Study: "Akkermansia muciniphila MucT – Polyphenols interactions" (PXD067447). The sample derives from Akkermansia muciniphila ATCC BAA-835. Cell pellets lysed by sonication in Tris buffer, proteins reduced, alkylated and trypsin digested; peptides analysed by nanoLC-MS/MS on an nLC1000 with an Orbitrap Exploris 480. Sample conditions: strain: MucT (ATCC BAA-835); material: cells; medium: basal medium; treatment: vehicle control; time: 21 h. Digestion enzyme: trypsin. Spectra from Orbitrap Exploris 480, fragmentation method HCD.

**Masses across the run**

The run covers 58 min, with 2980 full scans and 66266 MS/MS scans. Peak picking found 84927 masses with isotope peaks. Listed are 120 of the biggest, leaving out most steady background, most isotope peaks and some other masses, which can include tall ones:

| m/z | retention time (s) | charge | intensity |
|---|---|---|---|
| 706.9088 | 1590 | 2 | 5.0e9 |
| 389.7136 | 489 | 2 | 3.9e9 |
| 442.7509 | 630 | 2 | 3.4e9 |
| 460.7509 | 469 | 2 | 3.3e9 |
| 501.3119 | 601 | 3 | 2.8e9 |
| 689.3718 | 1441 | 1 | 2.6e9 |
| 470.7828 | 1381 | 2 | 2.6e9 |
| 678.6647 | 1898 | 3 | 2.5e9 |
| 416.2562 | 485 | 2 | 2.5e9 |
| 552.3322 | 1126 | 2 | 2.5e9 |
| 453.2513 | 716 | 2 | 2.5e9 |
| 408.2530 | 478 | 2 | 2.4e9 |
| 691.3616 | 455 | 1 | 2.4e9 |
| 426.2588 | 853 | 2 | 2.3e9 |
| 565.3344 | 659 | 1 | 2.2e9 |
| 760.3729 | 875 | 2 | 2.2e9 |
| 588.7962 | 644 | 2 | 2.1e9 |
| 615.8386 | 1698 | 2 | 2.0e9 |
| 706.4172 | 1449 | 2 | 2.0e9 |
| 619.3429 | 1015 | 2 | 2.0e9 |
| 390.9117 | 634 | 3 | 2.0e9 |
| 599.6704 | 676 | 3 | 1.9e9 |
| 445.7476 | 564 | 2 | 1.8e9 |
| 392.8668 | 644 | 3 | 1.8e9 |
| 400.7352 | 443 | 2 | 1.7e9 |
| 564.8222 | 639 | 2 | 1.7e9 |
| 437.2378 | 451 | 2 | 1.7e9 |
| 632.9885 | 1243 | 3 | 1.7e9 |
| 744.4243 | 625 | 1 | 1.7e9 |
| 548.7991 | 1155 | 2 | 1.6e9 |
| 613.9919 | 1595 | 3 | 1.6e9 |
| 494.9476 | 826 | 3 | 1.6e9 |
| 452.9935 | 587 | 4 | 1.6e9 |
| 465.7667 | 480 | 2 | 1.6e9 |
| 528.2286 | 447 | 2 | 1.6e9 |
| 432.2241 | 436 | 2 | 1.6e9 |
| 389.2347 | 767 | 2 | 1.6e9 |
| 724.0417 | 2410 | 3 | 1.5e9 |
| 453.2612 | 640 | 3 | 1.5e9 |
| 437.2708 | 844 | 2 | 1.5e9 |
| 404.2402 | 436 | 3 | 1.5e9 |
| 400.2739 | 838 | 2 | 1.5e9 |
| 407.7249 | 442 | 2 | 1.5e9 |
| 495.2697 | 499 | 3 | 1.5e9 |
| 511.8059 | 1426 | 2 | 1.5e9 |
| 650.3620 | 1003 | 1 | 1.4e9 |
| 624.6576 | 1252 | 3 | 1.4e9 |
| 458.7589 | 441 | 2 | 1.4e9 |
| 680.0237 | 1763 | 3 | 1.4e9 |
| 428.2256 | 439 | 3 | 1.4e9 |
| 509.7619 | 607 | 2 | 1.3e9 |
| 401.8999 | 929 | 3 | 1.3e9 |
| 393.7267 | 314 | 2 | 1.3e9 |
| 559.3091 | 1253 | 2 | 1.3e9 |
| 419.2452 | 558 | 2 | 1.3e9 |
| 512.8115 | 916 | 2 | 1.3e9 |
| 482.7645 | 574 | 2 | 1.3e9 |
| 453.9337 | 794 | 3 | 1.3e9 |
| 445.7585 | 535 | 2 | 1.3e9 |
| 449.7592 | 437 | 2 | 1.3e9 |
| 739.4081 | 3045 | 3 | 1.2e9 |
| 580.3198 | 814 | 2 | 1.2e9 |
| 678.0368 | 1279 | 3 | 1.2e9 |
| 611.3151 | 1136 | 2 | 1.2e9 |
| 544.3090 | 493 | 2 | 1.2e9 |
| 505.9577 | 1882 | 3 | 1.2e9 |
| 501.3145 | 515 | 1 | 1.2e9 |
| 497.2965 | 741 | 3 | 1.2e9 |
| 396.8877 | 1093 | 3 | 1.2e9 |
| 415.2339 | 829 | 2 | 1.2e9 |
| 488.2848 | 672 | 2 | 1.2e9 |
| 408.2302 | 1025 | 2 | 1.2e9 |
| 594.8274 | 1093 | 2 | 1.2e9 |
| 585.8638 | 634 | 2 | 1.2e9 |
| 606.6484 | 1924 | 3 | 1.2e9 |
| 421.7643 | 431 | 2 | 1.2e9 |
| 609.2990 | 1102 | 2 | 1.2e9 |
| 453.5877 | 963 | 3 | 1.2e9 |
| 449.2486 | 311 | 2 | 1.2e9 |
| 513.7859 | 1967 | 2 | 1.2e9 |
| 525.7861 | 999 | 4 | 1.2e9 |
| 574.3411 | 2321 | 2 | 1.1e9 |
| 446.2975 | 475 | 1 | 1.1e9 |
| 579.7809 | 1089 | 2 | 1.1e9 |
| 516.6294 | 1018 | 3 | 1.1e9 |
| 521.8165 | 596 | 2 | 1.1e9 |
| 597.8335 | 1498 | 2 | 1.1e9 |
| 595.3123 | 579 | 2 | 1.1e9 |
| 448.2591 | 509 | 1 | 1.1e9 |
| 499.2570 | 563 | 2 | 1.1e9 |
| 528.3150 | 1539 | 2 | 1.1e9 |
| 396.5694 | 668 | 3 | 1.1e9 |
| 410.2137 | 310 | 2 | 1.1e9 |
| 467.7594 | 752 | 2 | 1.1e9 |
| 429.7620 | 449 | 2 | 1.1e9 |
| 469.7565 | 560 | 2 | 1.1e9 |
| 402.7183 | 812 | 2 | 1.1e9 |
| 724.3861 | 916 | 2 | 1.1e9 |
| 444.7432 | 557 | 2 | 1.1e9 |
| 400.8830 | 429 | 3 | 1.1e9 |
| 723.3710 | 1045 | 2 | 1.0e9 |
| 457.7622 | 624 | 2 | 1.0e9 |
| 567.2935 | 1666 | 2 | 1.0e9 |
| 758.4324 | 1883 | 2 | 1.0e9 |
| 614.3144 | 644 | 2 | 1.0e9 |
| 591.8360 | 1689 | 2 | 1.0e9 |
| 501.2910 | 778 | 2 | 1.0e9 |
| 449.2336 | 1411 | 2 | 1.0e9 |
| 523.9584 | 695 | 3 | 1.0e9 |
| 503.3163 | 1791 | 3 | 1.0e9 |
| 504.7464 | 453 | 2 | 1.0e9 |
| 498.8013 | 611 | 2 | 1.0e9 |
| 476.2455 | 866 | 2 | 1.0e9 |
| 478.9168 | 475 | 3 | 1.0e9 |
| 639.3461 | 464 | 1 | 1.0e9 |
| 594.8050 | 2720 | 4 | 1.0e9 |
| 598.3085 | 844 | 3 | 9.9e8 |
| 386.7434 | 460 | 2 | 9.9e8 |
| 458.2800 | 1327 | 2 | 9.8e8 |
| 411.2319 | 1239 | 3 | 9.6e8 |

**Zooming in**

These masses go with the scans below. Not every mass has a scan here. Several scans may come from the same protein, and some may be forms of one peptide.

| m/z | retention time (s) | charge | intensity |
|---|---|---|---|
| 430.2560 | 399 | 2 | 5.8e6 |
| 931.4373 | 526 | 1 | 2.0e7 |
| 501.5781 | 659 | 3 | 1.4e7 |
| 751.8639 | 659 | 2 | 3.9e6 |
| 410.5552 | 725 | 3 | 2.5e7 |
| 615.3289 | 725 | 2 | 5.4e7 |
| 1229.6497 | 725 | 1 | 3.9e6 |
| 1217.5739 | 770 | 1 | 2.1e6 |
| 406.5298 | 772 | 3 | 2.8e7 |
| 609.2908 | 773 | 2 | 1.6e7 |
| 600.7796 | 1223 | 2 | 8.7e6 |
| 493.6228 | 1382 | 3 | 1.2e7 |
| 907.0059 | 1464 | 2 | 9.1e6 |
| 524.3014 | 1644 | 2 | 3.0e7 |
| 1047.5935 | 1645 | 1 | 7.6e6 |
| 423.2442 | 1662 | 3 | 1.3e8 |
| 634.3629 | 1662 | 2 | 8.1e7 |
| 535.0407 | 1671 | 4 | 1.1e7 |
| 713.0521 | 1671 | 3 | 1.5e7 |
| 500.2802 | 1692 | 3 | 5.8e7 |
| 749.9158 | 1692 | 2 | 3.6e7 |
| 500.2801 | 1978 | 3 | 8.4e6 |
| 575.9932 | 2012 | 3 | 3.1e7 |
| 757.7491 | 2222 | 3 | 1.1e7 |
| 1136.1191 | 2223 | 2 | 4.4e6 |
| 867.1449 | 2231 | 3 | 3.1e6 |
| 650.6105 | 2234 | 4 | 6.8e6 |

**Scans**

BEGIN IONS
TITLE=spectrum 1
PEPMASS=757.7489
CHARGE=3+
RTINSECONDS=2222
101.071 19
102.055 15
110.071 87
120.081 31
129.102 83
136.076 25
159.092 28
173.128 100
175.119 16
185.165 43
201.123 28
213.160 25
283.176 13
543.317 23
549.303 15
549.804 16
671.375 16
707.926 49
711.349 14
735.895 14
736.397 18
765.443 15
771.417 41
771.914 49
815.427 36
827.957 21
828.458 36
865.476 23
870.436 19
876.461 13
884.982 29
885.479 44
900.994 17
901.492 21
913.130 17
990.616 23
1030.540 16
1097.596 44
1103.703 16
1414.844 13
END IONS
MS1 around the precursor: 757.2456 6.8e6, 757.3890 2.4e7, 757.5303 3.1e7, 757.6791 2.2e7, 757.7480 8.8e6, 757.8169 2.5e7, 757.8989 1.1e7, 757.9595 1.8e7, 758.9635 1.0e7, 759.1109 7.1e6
Annotated peaks: 175.119: y1 | 990.616: y8 | 1103.703: y9 | 1414.844: y12 | 707.926: y12++ | 765.443: y13++ | 865.476: y15++ | 900.994: y16++ | 213.160: b2 | 185.165: a2 | 101.071: immonium Q | 102.055: immonium E | 136.076: immonium Y | 901.492: y16++ iso1
Best match: LVEEAAEDPDVIAIKQVLYR
Confidence in the match: 90%
From: Polyphosphate kinase (ppk, B2UQN5)

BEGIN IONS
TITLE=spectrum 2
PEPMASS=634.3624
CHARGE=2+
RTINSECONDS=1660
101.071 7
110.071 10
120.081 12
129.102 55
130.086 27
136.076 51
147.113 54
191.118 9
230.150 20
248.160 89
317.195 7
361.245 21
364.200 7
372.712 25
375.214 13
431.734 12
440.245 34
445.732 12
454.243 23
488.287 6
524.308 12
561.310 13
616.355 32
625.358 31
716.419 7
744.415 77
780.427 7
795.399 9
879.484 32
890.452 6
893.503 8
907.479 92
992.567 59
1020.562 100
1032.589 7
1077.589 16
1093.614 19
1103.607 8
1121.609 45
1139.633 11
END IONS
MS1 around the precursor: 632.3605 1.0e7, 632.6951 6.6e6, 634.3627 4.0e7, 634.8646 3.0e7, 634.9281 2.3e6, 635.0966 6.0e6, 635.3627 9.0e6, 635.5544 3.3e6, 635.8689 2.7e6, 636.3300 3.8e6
Annotated peaks: 147.113: y1 | 248.160: y2 | 361.245: y3 | 524.308: y4 | 780.427: y6 | 893.503: y7 | 375.214: b3 | 616.355: b5 | 744.415: b6 | 372.712: b6++ | 907.479: b7 | 454.243: b7++ | 1020.562: b8 | 1121.609: b9 | 561.310: b9++ | 129.102: y1-H2O | 130.086: y1-NH3 | 230.150: y2-H2O | 1032.589: y8-NH3 | 364.200: b6-NH3++ | 890.452: b7-NH3 | 445.732: b7-NH3++ | 1103.607: b9-H2O | 191.118: a2 | 716.419: a6 | 879.484: a7 | 992.567: a8 | 1093.614: a9 | 625.358: precursor-H2O++ | 101.071: immonium Q | 120.081: immonium F | 136.076: immonium Y
Best match: AFRLQQYLTK
Confidence in the match: 99%
From: Polyphosphate kinase (ppk, B2UQN5)

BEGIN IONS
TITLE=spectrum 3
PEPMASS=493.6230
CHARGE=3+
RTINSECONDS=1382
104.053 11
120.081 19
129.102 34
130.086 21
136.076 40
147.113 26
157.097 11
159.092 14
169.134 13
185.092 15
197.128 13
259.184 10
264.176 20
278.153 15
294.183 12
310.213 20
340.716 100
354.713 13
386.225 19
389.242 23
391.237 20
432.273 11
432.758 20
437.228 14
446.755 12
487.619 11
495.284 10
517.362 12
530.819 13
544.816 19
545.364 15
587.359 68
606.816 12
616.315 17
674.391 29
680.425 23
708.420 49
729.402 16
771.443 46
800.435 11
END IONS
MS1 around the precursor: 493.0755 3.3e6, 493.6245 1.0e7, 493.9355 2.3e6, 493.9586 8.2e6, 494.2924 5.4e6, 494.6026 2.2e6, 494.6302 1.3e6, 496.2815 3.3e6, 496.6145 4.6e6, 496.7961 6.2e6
Annotated peaks: 147.113: y1 | 278.153: y2 | 391.237: y3 | 587.359: y5 | 294.183: y5++ | 674.391: y6 | 771.443: y7 | 386.225: y7++ | 432.273: b3 | 708.420: b5 | 354.713: b5++ | 446.755: b7++ | 495.284: b8++ | 544.816: b9++ | 129.102: y1-H2O | 130.086: y1-NH3 | 264.176: b4-H2O++ | 680.425: a5 | 487.619: precursor-H2O+++ | 157.097: int(PS-CO) | 169.134: int(PV-CO) | 185.092: int(PS) | 197.128: int(PV) | 310.213: int(PVL) | 104.053: immonium M | 120.081: immonium F | 136.076: immonium Y
Best match: FRKLYPSPVLMK
Confidence in the match: 99%
From: Polyphosphate kinase (ppk, B2UQN5)

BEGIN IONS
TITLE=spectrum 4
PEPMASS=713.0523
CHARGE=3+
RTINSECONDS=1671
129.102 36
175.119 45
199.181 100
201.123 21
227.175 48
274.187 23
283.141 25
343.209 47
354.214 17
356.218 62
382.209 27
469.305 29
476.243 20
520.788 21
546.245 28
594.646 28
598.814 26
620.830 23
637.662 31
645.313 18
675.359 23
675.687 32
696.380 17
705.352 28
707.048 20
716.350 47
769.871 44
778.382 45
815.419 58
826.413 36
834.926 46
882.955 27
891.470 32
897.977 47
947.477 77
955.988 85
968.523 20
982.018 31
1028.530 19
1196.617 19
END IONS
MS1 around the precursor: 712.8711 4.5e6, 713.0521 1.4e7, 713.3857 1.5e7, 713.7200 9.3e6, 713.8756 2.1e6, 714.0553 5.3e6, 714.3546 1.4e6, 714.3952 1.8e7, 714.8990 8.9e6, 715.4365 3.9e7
Annotated peaks: 175.119: y1 | 343.209: y3 | 520.788: y9++ | 620.830: y11++ | 778.382: y14++ | 834.926: y15++ | 891.470: y16++ | 594.646: y16+++ | 955.988: y17++ | 637.662: y17+++ | 675.359: y18+++ | 227.175: b2 | 356.218: b3 | 469.305: b4 | 968.523: b9 | 897.977: b16++ | 982.018: b18++ | 705.352: y13-NH3++ | 769.871: y14-NH3++ | 826.413: y15-NH3++ | 882.955: y16-NH3++ | 947.477: y17-NH3++ | 199.181: a2 | 707.048: precursor-H2O+++
Best match: LIELIEGEAERARQGEPAR
Confidence in the match: 99%
From: Polyphosphate kinase (ppk, B2UQN5)

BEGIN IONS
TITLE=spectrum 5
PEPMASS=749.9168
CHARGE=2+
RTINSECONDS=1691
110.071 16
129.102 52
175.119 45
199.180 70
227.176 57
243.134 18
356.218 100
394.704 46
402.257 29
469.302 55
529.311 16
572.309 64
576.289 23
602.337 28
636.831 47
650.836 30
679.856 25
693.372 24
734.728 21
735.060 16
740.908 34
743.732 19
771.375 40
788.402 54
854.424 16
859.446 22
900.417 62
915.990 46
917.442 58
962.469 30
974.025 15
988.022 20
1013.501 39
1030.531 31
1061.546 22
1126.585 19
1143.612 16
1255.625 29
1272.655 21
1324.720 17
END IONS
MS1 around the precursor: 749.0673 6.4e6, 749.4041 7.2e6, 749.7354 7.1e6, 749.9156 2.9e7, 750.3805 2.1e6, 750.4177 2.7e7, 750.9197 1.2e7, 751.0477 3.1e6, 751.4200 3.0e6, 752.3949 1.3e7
Compared with scan 4, the neutral mass is about 638.32 Da lighter. Recurring here: that scan's b2, b3, b4 and y1. Moved by the same mass, divided by the ion's charge: scan 4's y16++ to 572.309 (y10++ here), y17++ to 636.831 (y11++ here).
Annotated peaks: 175.119: y1 | 402.257: y3 | 602.337: y5 | 788.402: y7 | 394.704: y7++ | 917.442: y8 | 1030.531: y9 | 1143.612: y10 | 572.309: y10++ | 1272.655: y11 | 636.831: y11++ | 693.372: y12++ | 227.176: b2 | 356.218: b3 | 469.302: b4 | 1324.720: b12 | 771.375: y7-NH3 | 900.417: y8-NH3 | 1013.501: y9-NH3 | 1126.585: y10-NH3 | 1255.625: y11-NH3 | 199.180: a2 | 740.908: precursor-H2O++ | 243.134: int(IE)
Best match: LIELIEGEAERAR
Confidence in the match: 99%
From: Polyphosphate kinase (ppk, B2UQN5)

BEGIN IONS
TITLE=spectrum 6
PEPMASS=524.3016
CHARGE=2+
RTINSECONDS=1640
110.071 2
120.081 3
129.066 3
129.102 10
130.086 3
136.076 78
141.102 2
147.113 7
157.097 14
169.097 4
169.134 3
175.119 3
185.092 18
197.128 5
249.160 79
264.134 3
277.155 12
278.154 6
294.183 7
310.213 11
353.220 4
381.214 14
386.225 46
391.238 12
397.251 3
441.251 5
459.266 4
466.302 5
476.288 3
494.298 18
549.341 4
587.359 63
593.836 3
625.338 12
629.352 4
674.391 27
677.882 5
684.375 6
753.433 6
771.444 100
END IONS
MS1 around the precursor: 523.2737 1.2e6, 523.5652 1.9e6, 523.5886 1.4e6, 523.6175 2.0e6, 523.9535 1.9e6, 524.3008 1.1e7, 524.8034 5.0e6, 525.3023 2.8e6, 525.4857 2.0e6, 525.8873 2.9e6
Against scan 3, the neutral mass is about 431.26 Da lighter. The peaks in common include scan 3's y1, y2, y3, y5, y5++, y6, y7 and y7++. Shifted by that mass: scan 3's b5 to 277.155 (b2 here).
Annotated peaks: 147.113: y1 | 278.154: y2 | 391.238: y3 | 587.359: y5 | 294.183: y5++ | 674.391: y6 | 771.444: y7 | 386.225: y7++ | 277.155: b2 | 129.102: y1-H2O | 130.086: y1-NH3 | 753.433: y7-H2O | 249.160: a2 | 157.097: int(PS-CO) | 169.134: int(PV-CO) | 185.092: int(PS) | 197.128: int(PV) | 310.213: int(PVL) | 381.214: int(PSPV) | 441.251: int(PVLM) | 494.298: int(PSPVL) | 625.338: int(PSPVLM) | 136.076: immonium Y
Best match: LYPSPVLMK
Confidence in the match: 99%
From: Polyphosphate kinase (ppk, B2UQN5)

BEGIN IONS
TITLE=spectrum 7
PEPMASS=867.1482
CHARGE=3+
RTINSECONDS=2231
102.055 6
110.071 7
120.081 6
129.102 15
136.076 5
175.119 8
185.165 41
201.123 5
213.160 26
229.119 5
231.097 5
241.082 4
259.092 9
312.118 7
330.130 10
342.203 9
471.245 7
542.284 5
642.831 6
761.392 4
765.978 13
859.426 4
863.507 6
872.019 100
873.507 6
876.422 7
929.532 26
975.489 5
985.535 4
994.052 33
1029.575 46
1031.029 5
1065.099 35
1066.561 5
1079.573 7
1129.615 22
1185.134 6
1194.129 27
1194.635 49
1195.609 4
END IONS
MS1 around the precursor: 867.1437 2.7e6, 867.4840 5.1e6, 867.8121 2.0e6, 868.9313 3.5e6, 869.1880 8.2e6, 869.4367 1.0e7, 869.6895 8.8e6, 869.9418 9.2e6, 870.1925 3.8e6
Relative to scan 1, this peptide measures about 328.20 Da heavier. Recurring here: scan 1's b2 and y1. Shifted by that mass, divided by the ion's charge: that scan's y12++ to 872.019 (y15++ here), y13++ to 929.532 (y16++ here), y15++ to 1029.575 (y18++ here), y16++ to 1065.099 (y19++ here).
Annotated peaks: 175.119: y1 | 765.978: y13++ | 872.019: y15++ | 929.532: y16++ | 994.052: y17++ | 1029.575: y18++ | 1065.099: y19++ | 1129.615: y20++ | 1194.129: y21++ | 213.160: b2 | 342.203: b3 | 471.245: b4 | 542.284: b5 | 863.507: y15-NH3++ | 985.535: y17-NH3++ | 1185.134: y21-H2O++ | 185.165: a2 | 201.123: int(VE-CO) | 229.119: int(VE) | 231.097: int(EE-CO) | 241.082: int(EE-H2O) | 259.092: int(EE) | 312.118: int(EEA-H2O) | 330.130: int(EEA) | 102.055: immonium E | 136.076: immonium Y | 1194.635: y21++ iso1
Best match: LVEEAAEDPDVIAIKQVLYRTAR
Confidence in the match: 90%
From: Polyphosphate kinase (ppk, B2UQN5)

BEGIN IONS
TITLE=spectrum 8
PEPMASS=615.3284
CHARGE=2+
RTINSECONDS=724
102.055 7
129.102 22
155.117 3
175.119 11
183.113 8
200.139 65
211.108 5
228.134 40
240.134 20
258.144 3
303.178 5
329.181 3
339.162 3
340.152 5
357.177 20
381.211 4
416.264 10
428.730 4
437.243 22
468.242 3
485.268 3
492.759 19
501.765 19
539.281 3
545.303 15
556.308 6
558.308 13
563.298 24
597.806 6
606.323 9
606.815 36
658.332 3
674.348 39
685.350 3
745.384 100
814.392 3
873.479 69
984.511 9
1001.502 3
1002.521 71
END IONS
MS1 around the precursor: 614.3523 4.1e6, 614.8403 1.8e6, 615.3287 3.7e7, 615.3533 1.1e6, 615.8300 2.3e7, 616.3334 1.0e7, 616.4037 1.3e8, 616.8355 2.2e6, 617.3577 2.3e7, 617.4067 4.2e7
Annotated peaks: 175.119: y1 | 303.178: y2 | 416.264: y3 | 545.303: y4 | 674.348: y5 | 745.384: y6 | 873.479: y7 | 437.243: y7++ | 1002.521: y8 | 501.765: y8++ | 558.308: y9++ | 228.134: b2 | 357.177: b3 | 485.268: b4 | 556.308: b5 | 685.350: b6 | 814.392: b7 | 428.730: y7-NH3++ | 984.511: y8-H2O | 492.759: y8-H2O++ | 211.108: b2-NH3 | 340.152: b3-NH3 | 468.242: b4-NH3 | 539.281: b5-NH3 | 200.139: a2 | 329.181: a3 | 606.323: precursor-H2O++ | 606.815: precursor-NH3++ | 240.134: int(EK-H2O) | 258.144: int(EK) | 102.055: immonium E
Best match: NLEKAEELQR
Confidence in the match: 99%
From: Polyphosphate kinase (ppk, B2UQN5)

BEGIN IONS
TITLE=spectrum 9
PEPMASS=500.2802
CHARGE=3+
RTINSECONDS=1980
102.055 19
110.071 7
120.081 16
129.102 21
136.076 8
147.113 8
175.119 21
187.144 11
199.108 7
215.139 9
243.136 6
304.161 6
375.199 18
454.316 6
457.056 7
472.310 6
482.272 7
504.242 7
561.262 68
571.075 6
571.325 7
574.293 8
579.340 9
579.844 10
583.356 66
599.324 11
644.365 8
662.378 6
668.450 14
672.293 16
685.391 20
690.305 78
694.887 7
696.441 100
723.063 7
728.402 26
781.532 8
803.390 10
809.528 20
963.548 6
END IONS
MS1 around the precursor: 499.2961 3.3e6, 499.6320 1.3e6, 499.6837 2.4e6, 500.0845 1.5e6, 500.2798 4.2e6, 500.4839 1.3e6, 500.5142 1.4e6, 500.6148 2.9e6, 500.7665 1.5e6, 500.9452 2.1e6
Annotated peaks: 175.119: y1 | 304.161: y2 | 375.199: y3 | 504.242: y4 | 561.262: y5 | 690.305: y6 | 803.390: y7 | 454.316: b4 | 583.356: b5 | 696.441: b6 | 809.528: b7 | 672.293: y6-H2O | 668.450: a6 | 781.532: a7 | 215.139: int(IE-CO) | 243.136: int(IE) | 102.055: immonium E
Best match: ARLIELIEGEAER
Confidence in the match: 99%
From: Polyphosphate kinase (ppk, B2UQN5)

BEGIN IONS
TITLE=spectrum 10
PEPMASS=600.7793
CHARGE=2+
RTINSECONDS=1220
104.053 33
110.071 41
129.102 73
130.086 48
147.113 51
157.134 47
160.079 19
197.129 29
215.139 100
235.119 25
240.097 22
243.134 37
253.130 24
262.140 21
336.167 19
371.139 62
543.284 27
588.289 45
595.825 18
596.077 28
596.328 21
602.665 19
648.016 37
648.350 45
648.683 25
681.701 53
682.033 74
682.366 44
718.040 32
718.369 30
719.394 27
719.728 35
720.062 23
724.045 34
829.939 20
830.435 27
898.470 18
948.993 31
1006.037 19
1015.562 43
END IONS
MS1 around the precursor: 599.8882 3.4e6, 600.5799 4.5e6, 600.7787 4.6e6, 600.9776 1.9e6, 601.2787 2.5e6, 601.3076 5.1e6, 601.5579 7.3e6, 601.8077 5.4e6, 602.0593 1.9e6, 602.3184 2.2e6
Annotated peaks: 253.130: y2 | 588.289: y5 | 240.097: b2 | 371.139: b3 | 235.119: y2-H2O | 336.167: y3-H2O | 104.053: immonium M | 110.071: immonium H
Best match: (-17.03)-QQMLEPHTPH
Confidence in the match: 90%
From: Polyphosphate kinase (ppk, B2UQN5)

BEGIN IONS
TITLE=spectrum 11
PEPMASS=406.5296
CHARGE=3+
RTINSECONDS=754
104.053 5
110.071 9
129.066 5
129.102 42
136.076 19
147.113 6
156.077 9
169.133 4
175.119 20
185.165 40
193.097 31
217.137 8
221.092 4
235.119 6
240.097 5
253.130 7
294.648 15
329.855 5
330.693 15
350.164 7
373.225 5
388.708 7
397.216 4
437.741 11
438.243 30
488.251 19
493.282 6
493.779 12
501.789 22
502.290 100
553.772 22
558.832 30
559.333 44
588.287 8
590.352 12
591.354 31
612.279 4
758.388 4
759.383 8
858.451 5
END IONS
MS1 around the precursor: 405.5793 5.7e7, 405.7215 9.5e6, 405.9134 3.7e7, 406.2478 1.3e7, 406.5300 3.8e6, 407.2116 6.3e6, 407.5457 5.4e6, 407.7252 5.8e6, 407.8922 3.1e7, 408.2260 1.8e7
Annotated peaks: 156.077: y1 | 253.130: y2 | 588.287: y5 | 294.648: y5++ | 235.119: y2-H2O | 350.164: y6-H2O++ | 240.097: b2-NH3 | 612.279: b5-H2O | 104.053: immonium M | 110.071: immonium H
Best match: QQMLEPHTPH
Confidence in the match: 90%
From: Polyphosphate kinase (ppk, B2UQN5)

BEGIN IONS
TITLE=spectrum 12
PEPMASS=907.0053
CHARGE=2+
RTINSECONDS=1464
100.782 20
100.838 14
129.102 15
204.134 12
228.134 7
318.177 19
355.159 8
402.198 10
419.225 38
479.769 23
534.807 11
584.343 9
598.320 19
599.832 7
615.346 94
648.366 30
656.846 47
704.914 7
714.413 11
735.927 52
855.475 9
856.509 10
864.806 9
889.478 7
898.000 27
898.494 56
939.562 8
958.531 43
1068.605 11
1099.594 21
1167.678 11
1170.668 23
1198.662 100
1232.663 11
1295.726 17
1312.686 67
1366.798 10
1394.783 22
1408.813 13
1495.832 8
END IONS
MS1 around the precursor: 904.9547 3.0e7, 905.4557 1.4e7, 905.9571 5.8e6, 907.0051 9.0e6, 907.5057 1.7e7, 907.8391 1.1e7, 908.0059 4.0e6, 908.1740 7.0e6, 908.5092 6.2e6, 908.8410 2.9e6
Annotated peaks: 204.134: y2 | 318.177: y3 | 419.225: y4 | 615.346: y6 | 714.413: y7 | 958.531: y9 | 479.769: y9++ | 735.927: y13++ | 228.134: b2 | 855.475: b7 | 1099.594: b9 | 1198.662: b10 | 599.832: b10++ | 1295.726: b11 | 648.366: b11++ | 1394.783: b12 | 1495.832: b13 | 129.102: y1-H2O | 402.198: y4-NH3 | 598.320: y6-NH3 | 1170.668: a10 | 898.000: precursor-H2O++ | 898.494: precursor-NH3++
Best match: NLDKRVELMVPVTNGK
Confidence in the match: 99%
From: Polyphosphate kinase (ppk, B2UQN5)

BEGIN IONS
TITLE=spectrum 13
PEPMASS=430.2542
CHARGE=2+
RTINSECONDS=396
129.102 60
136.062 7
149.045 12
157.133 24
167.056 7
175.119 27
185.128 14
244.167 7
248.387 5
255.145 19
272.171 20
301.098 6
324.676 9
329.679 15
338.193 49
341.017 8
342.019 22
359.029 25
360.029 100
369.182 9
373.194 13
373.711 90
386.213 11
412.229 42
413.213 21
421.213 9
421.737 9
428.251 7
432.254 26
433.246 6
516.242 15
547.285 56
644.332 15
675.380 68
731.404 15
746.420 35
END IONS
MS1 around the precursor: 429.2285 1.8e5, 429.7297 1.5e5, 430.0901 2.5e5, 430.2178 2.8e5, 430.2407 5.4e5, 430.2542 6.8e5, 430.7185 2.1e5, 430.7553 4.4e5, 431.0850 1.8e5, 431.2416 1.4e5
Annotated peaks: 175.119: y1 | 432.254: y3 | 547.285: y4 | 675.380: y5 | 338.193: y5++ | 746.420: y6 | 373.711: y6++ | 185.128: b2 | 428.251: b4 | 329.679: y5-NH3++ | 157.133: a2 | 421.737: precursor-NH3++
Best match: LAKDKER
Confidence in the match: 99%
From: Polyphosphate kinase (ppk, B2UQN5)

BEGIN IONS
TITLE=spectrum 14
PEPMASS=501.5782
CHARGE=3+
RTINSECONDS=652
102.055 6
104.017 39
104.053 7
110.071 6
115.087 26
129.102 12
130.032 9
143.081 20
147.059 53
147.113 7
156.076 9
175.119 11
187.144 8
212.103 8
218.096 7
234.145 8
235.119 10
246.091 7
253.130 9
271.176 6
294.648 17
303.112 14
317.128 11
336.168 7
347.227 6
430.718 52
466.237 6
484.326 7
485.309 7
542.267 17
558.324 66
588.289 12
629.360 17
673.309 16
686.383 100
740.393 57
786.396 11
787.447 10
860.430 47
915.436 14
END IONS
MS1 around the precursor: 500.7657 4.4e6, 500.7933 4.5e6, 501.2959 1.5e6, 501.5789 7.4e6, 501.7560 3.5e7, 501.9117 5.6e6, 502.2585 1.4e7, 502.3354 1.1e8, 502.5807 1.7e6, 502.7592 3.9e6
Against scan 11, the neutral mass is about 285.15 Da heavier. The peaks in common include that scan's y1, y2, y5 and y5++.
Annotated peaks: 156.076: y1 | 253.130: y2 | 588.289: y5 | 294.648: y5++ | 542.267: b4 | 673.309: b5 | 786.396: b6 | 915.436: b7 | 235.119: y2-H2O | 336.168: y3-H2O | 102.055: a1 | 104.053: immonium M | 110.071: immonium H
Best match: ERQQMLEPHTPH
Confidence in the match: 99%
From: Polyphosphate kinase (ppk, B2UQN5)

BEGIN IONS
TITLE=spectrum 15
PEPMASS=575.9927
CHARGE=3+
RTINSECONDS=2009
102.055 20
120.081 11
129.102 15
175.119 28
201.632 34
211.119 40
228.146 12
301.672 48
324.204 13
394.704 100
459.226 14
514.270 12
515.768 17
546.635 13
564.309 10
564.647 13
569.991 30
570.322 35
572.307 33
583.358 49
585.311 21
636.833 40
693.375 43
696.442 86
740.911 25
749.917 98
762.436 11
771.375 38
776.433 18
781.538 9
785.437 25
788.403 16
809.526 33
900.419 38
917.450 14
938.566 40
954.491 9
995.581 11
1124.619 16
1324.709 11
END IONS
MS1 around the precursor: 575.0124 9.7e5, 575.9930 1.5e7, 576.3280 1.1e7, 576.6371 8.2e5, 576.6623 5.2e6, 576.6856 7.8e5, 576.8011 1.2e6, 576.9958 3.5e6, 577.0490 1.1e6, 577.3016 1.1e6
Relative to scan 5, this peptide measures about 227.14 Da heavier. Shared peaks include that scan's y1, y7, y7++, y8, y10++, y11++ and y12++. Moved by the same mass: that scan's b3 to 583.358 (b5 here), b4 to 696.442 (b6 here).
Annotated peaks: 175.119: y1 | 201.632: y3++ | 301.672: y5++ | 788.403: y7 | 394.704: y7++ | 917.450: y8 | 459.226: y8++ | 515.768: y9++ | 572.307: y10++ | 636.833: y11++ | 693.375: y12++ | 749.917: y13++ | 228.146: b2 | 583.358: b5 | 696.442: b6 | 809.526: b7 | 938.566: b8 | 995.581: b9 | 1324.709: b12 | 740.911: b13++ | 776.433: b14++ | 514.270: y4-NH3 | 585.311: y5-NH3 | 771.375: y7-NH3 | 900.419: y8-NH3 | 211.119: b2-NH3 | 324.204: b3-NH3 | 569.991: precursor-H2O+++ | 570.322: precursor-NH3+++ | 102.055: immonium E
Best match: ARLIELIEGEAERAR
Confidence in the match: 99%
From: Polyphosphate kinase (ppk, B2UQN5)

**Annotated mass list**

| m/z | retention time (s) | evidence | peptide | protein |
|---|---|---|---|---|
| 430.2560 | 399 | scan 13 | LAKDKER | ppk |
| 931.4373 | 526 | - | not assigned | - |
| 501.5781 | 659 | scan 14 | ERQQMLEPHTPH | ppk |
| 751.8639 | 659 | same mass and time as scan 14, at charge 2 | ERQQMLEPHTPH | ppk |
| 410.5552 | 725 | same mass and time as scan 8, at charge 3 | NLEKAEELQR | ppk |
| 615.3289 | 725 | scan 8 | NLEKAEELQR | ppk |
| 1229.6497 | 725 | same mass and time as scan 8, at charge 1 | NLEKAEELQR | ppk |
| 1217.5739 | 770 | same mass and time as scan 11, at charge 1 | QQMLEPHTPH | ppk |
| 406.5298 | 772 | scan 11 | QQMLEPHTPH | ppk |
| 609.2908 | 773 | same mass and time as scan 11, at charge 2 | QQMLEPHTPH | ppk |
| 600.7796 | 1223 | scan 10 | (-17.03)-QQMLEPHTPH | ppk |
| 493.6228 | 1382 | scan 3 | FRKLYPSPVLMK | ppk |
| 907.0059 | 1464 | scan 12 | NLDKRVELMVPVTNGK | ppk |
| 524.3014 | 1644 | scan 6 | LYPSPVLMK | ppk |
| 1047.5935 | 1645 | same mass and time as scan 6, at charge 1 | LYPSPVLMK | ppk |
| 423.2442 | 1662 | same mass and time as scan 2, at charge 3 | AFRLQQYLTK | ppk |
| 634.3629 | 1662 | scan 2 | AFRLQQYLTK | ppk |
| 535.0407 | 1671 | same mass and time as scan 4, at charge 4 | LIELIEGEAERARQGEPAR | ppk |
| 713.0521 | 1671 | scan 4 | LIELIEGEAERARQGEPAR | ppk |
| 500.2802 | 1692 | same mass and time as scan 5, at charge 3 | LIELIEGEAERAR | ppk |
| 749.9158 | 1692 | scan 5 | LIELIEGEAERAR | ppk |
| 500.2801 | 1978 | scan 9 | ARLIELIEGEAER | ppk |
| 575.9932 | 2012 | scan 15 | ARLIELIEGEAERAR | ppk |
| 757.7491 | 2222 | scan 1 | LVEEAAEDPDVIAIKQVLYR | ppk |
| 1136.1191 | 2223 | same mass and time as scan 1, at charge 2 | LVEEAAEDPDVIAIKQVLYR | ppk |
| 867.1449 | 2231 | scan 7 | LVEEAAEDPDVIAIKQVLYRTAR | ppk |
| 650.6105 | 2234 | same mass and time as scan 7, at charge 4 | LVEEAAEDPDVIAIKQVLYRTAR | ppk |

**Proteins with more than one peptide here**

- Scans 1, 2, 3, 4, 5, 6, 7, 8, 9, 10, 11, 12, 13, 14 and 15: 14 peptides of Polyphosphate kinase (ppk, B2UQN5). These scans cover residues 348-370, 403-412, 492-524, 609-624, 663-672 and 677-695 of its 695 residues.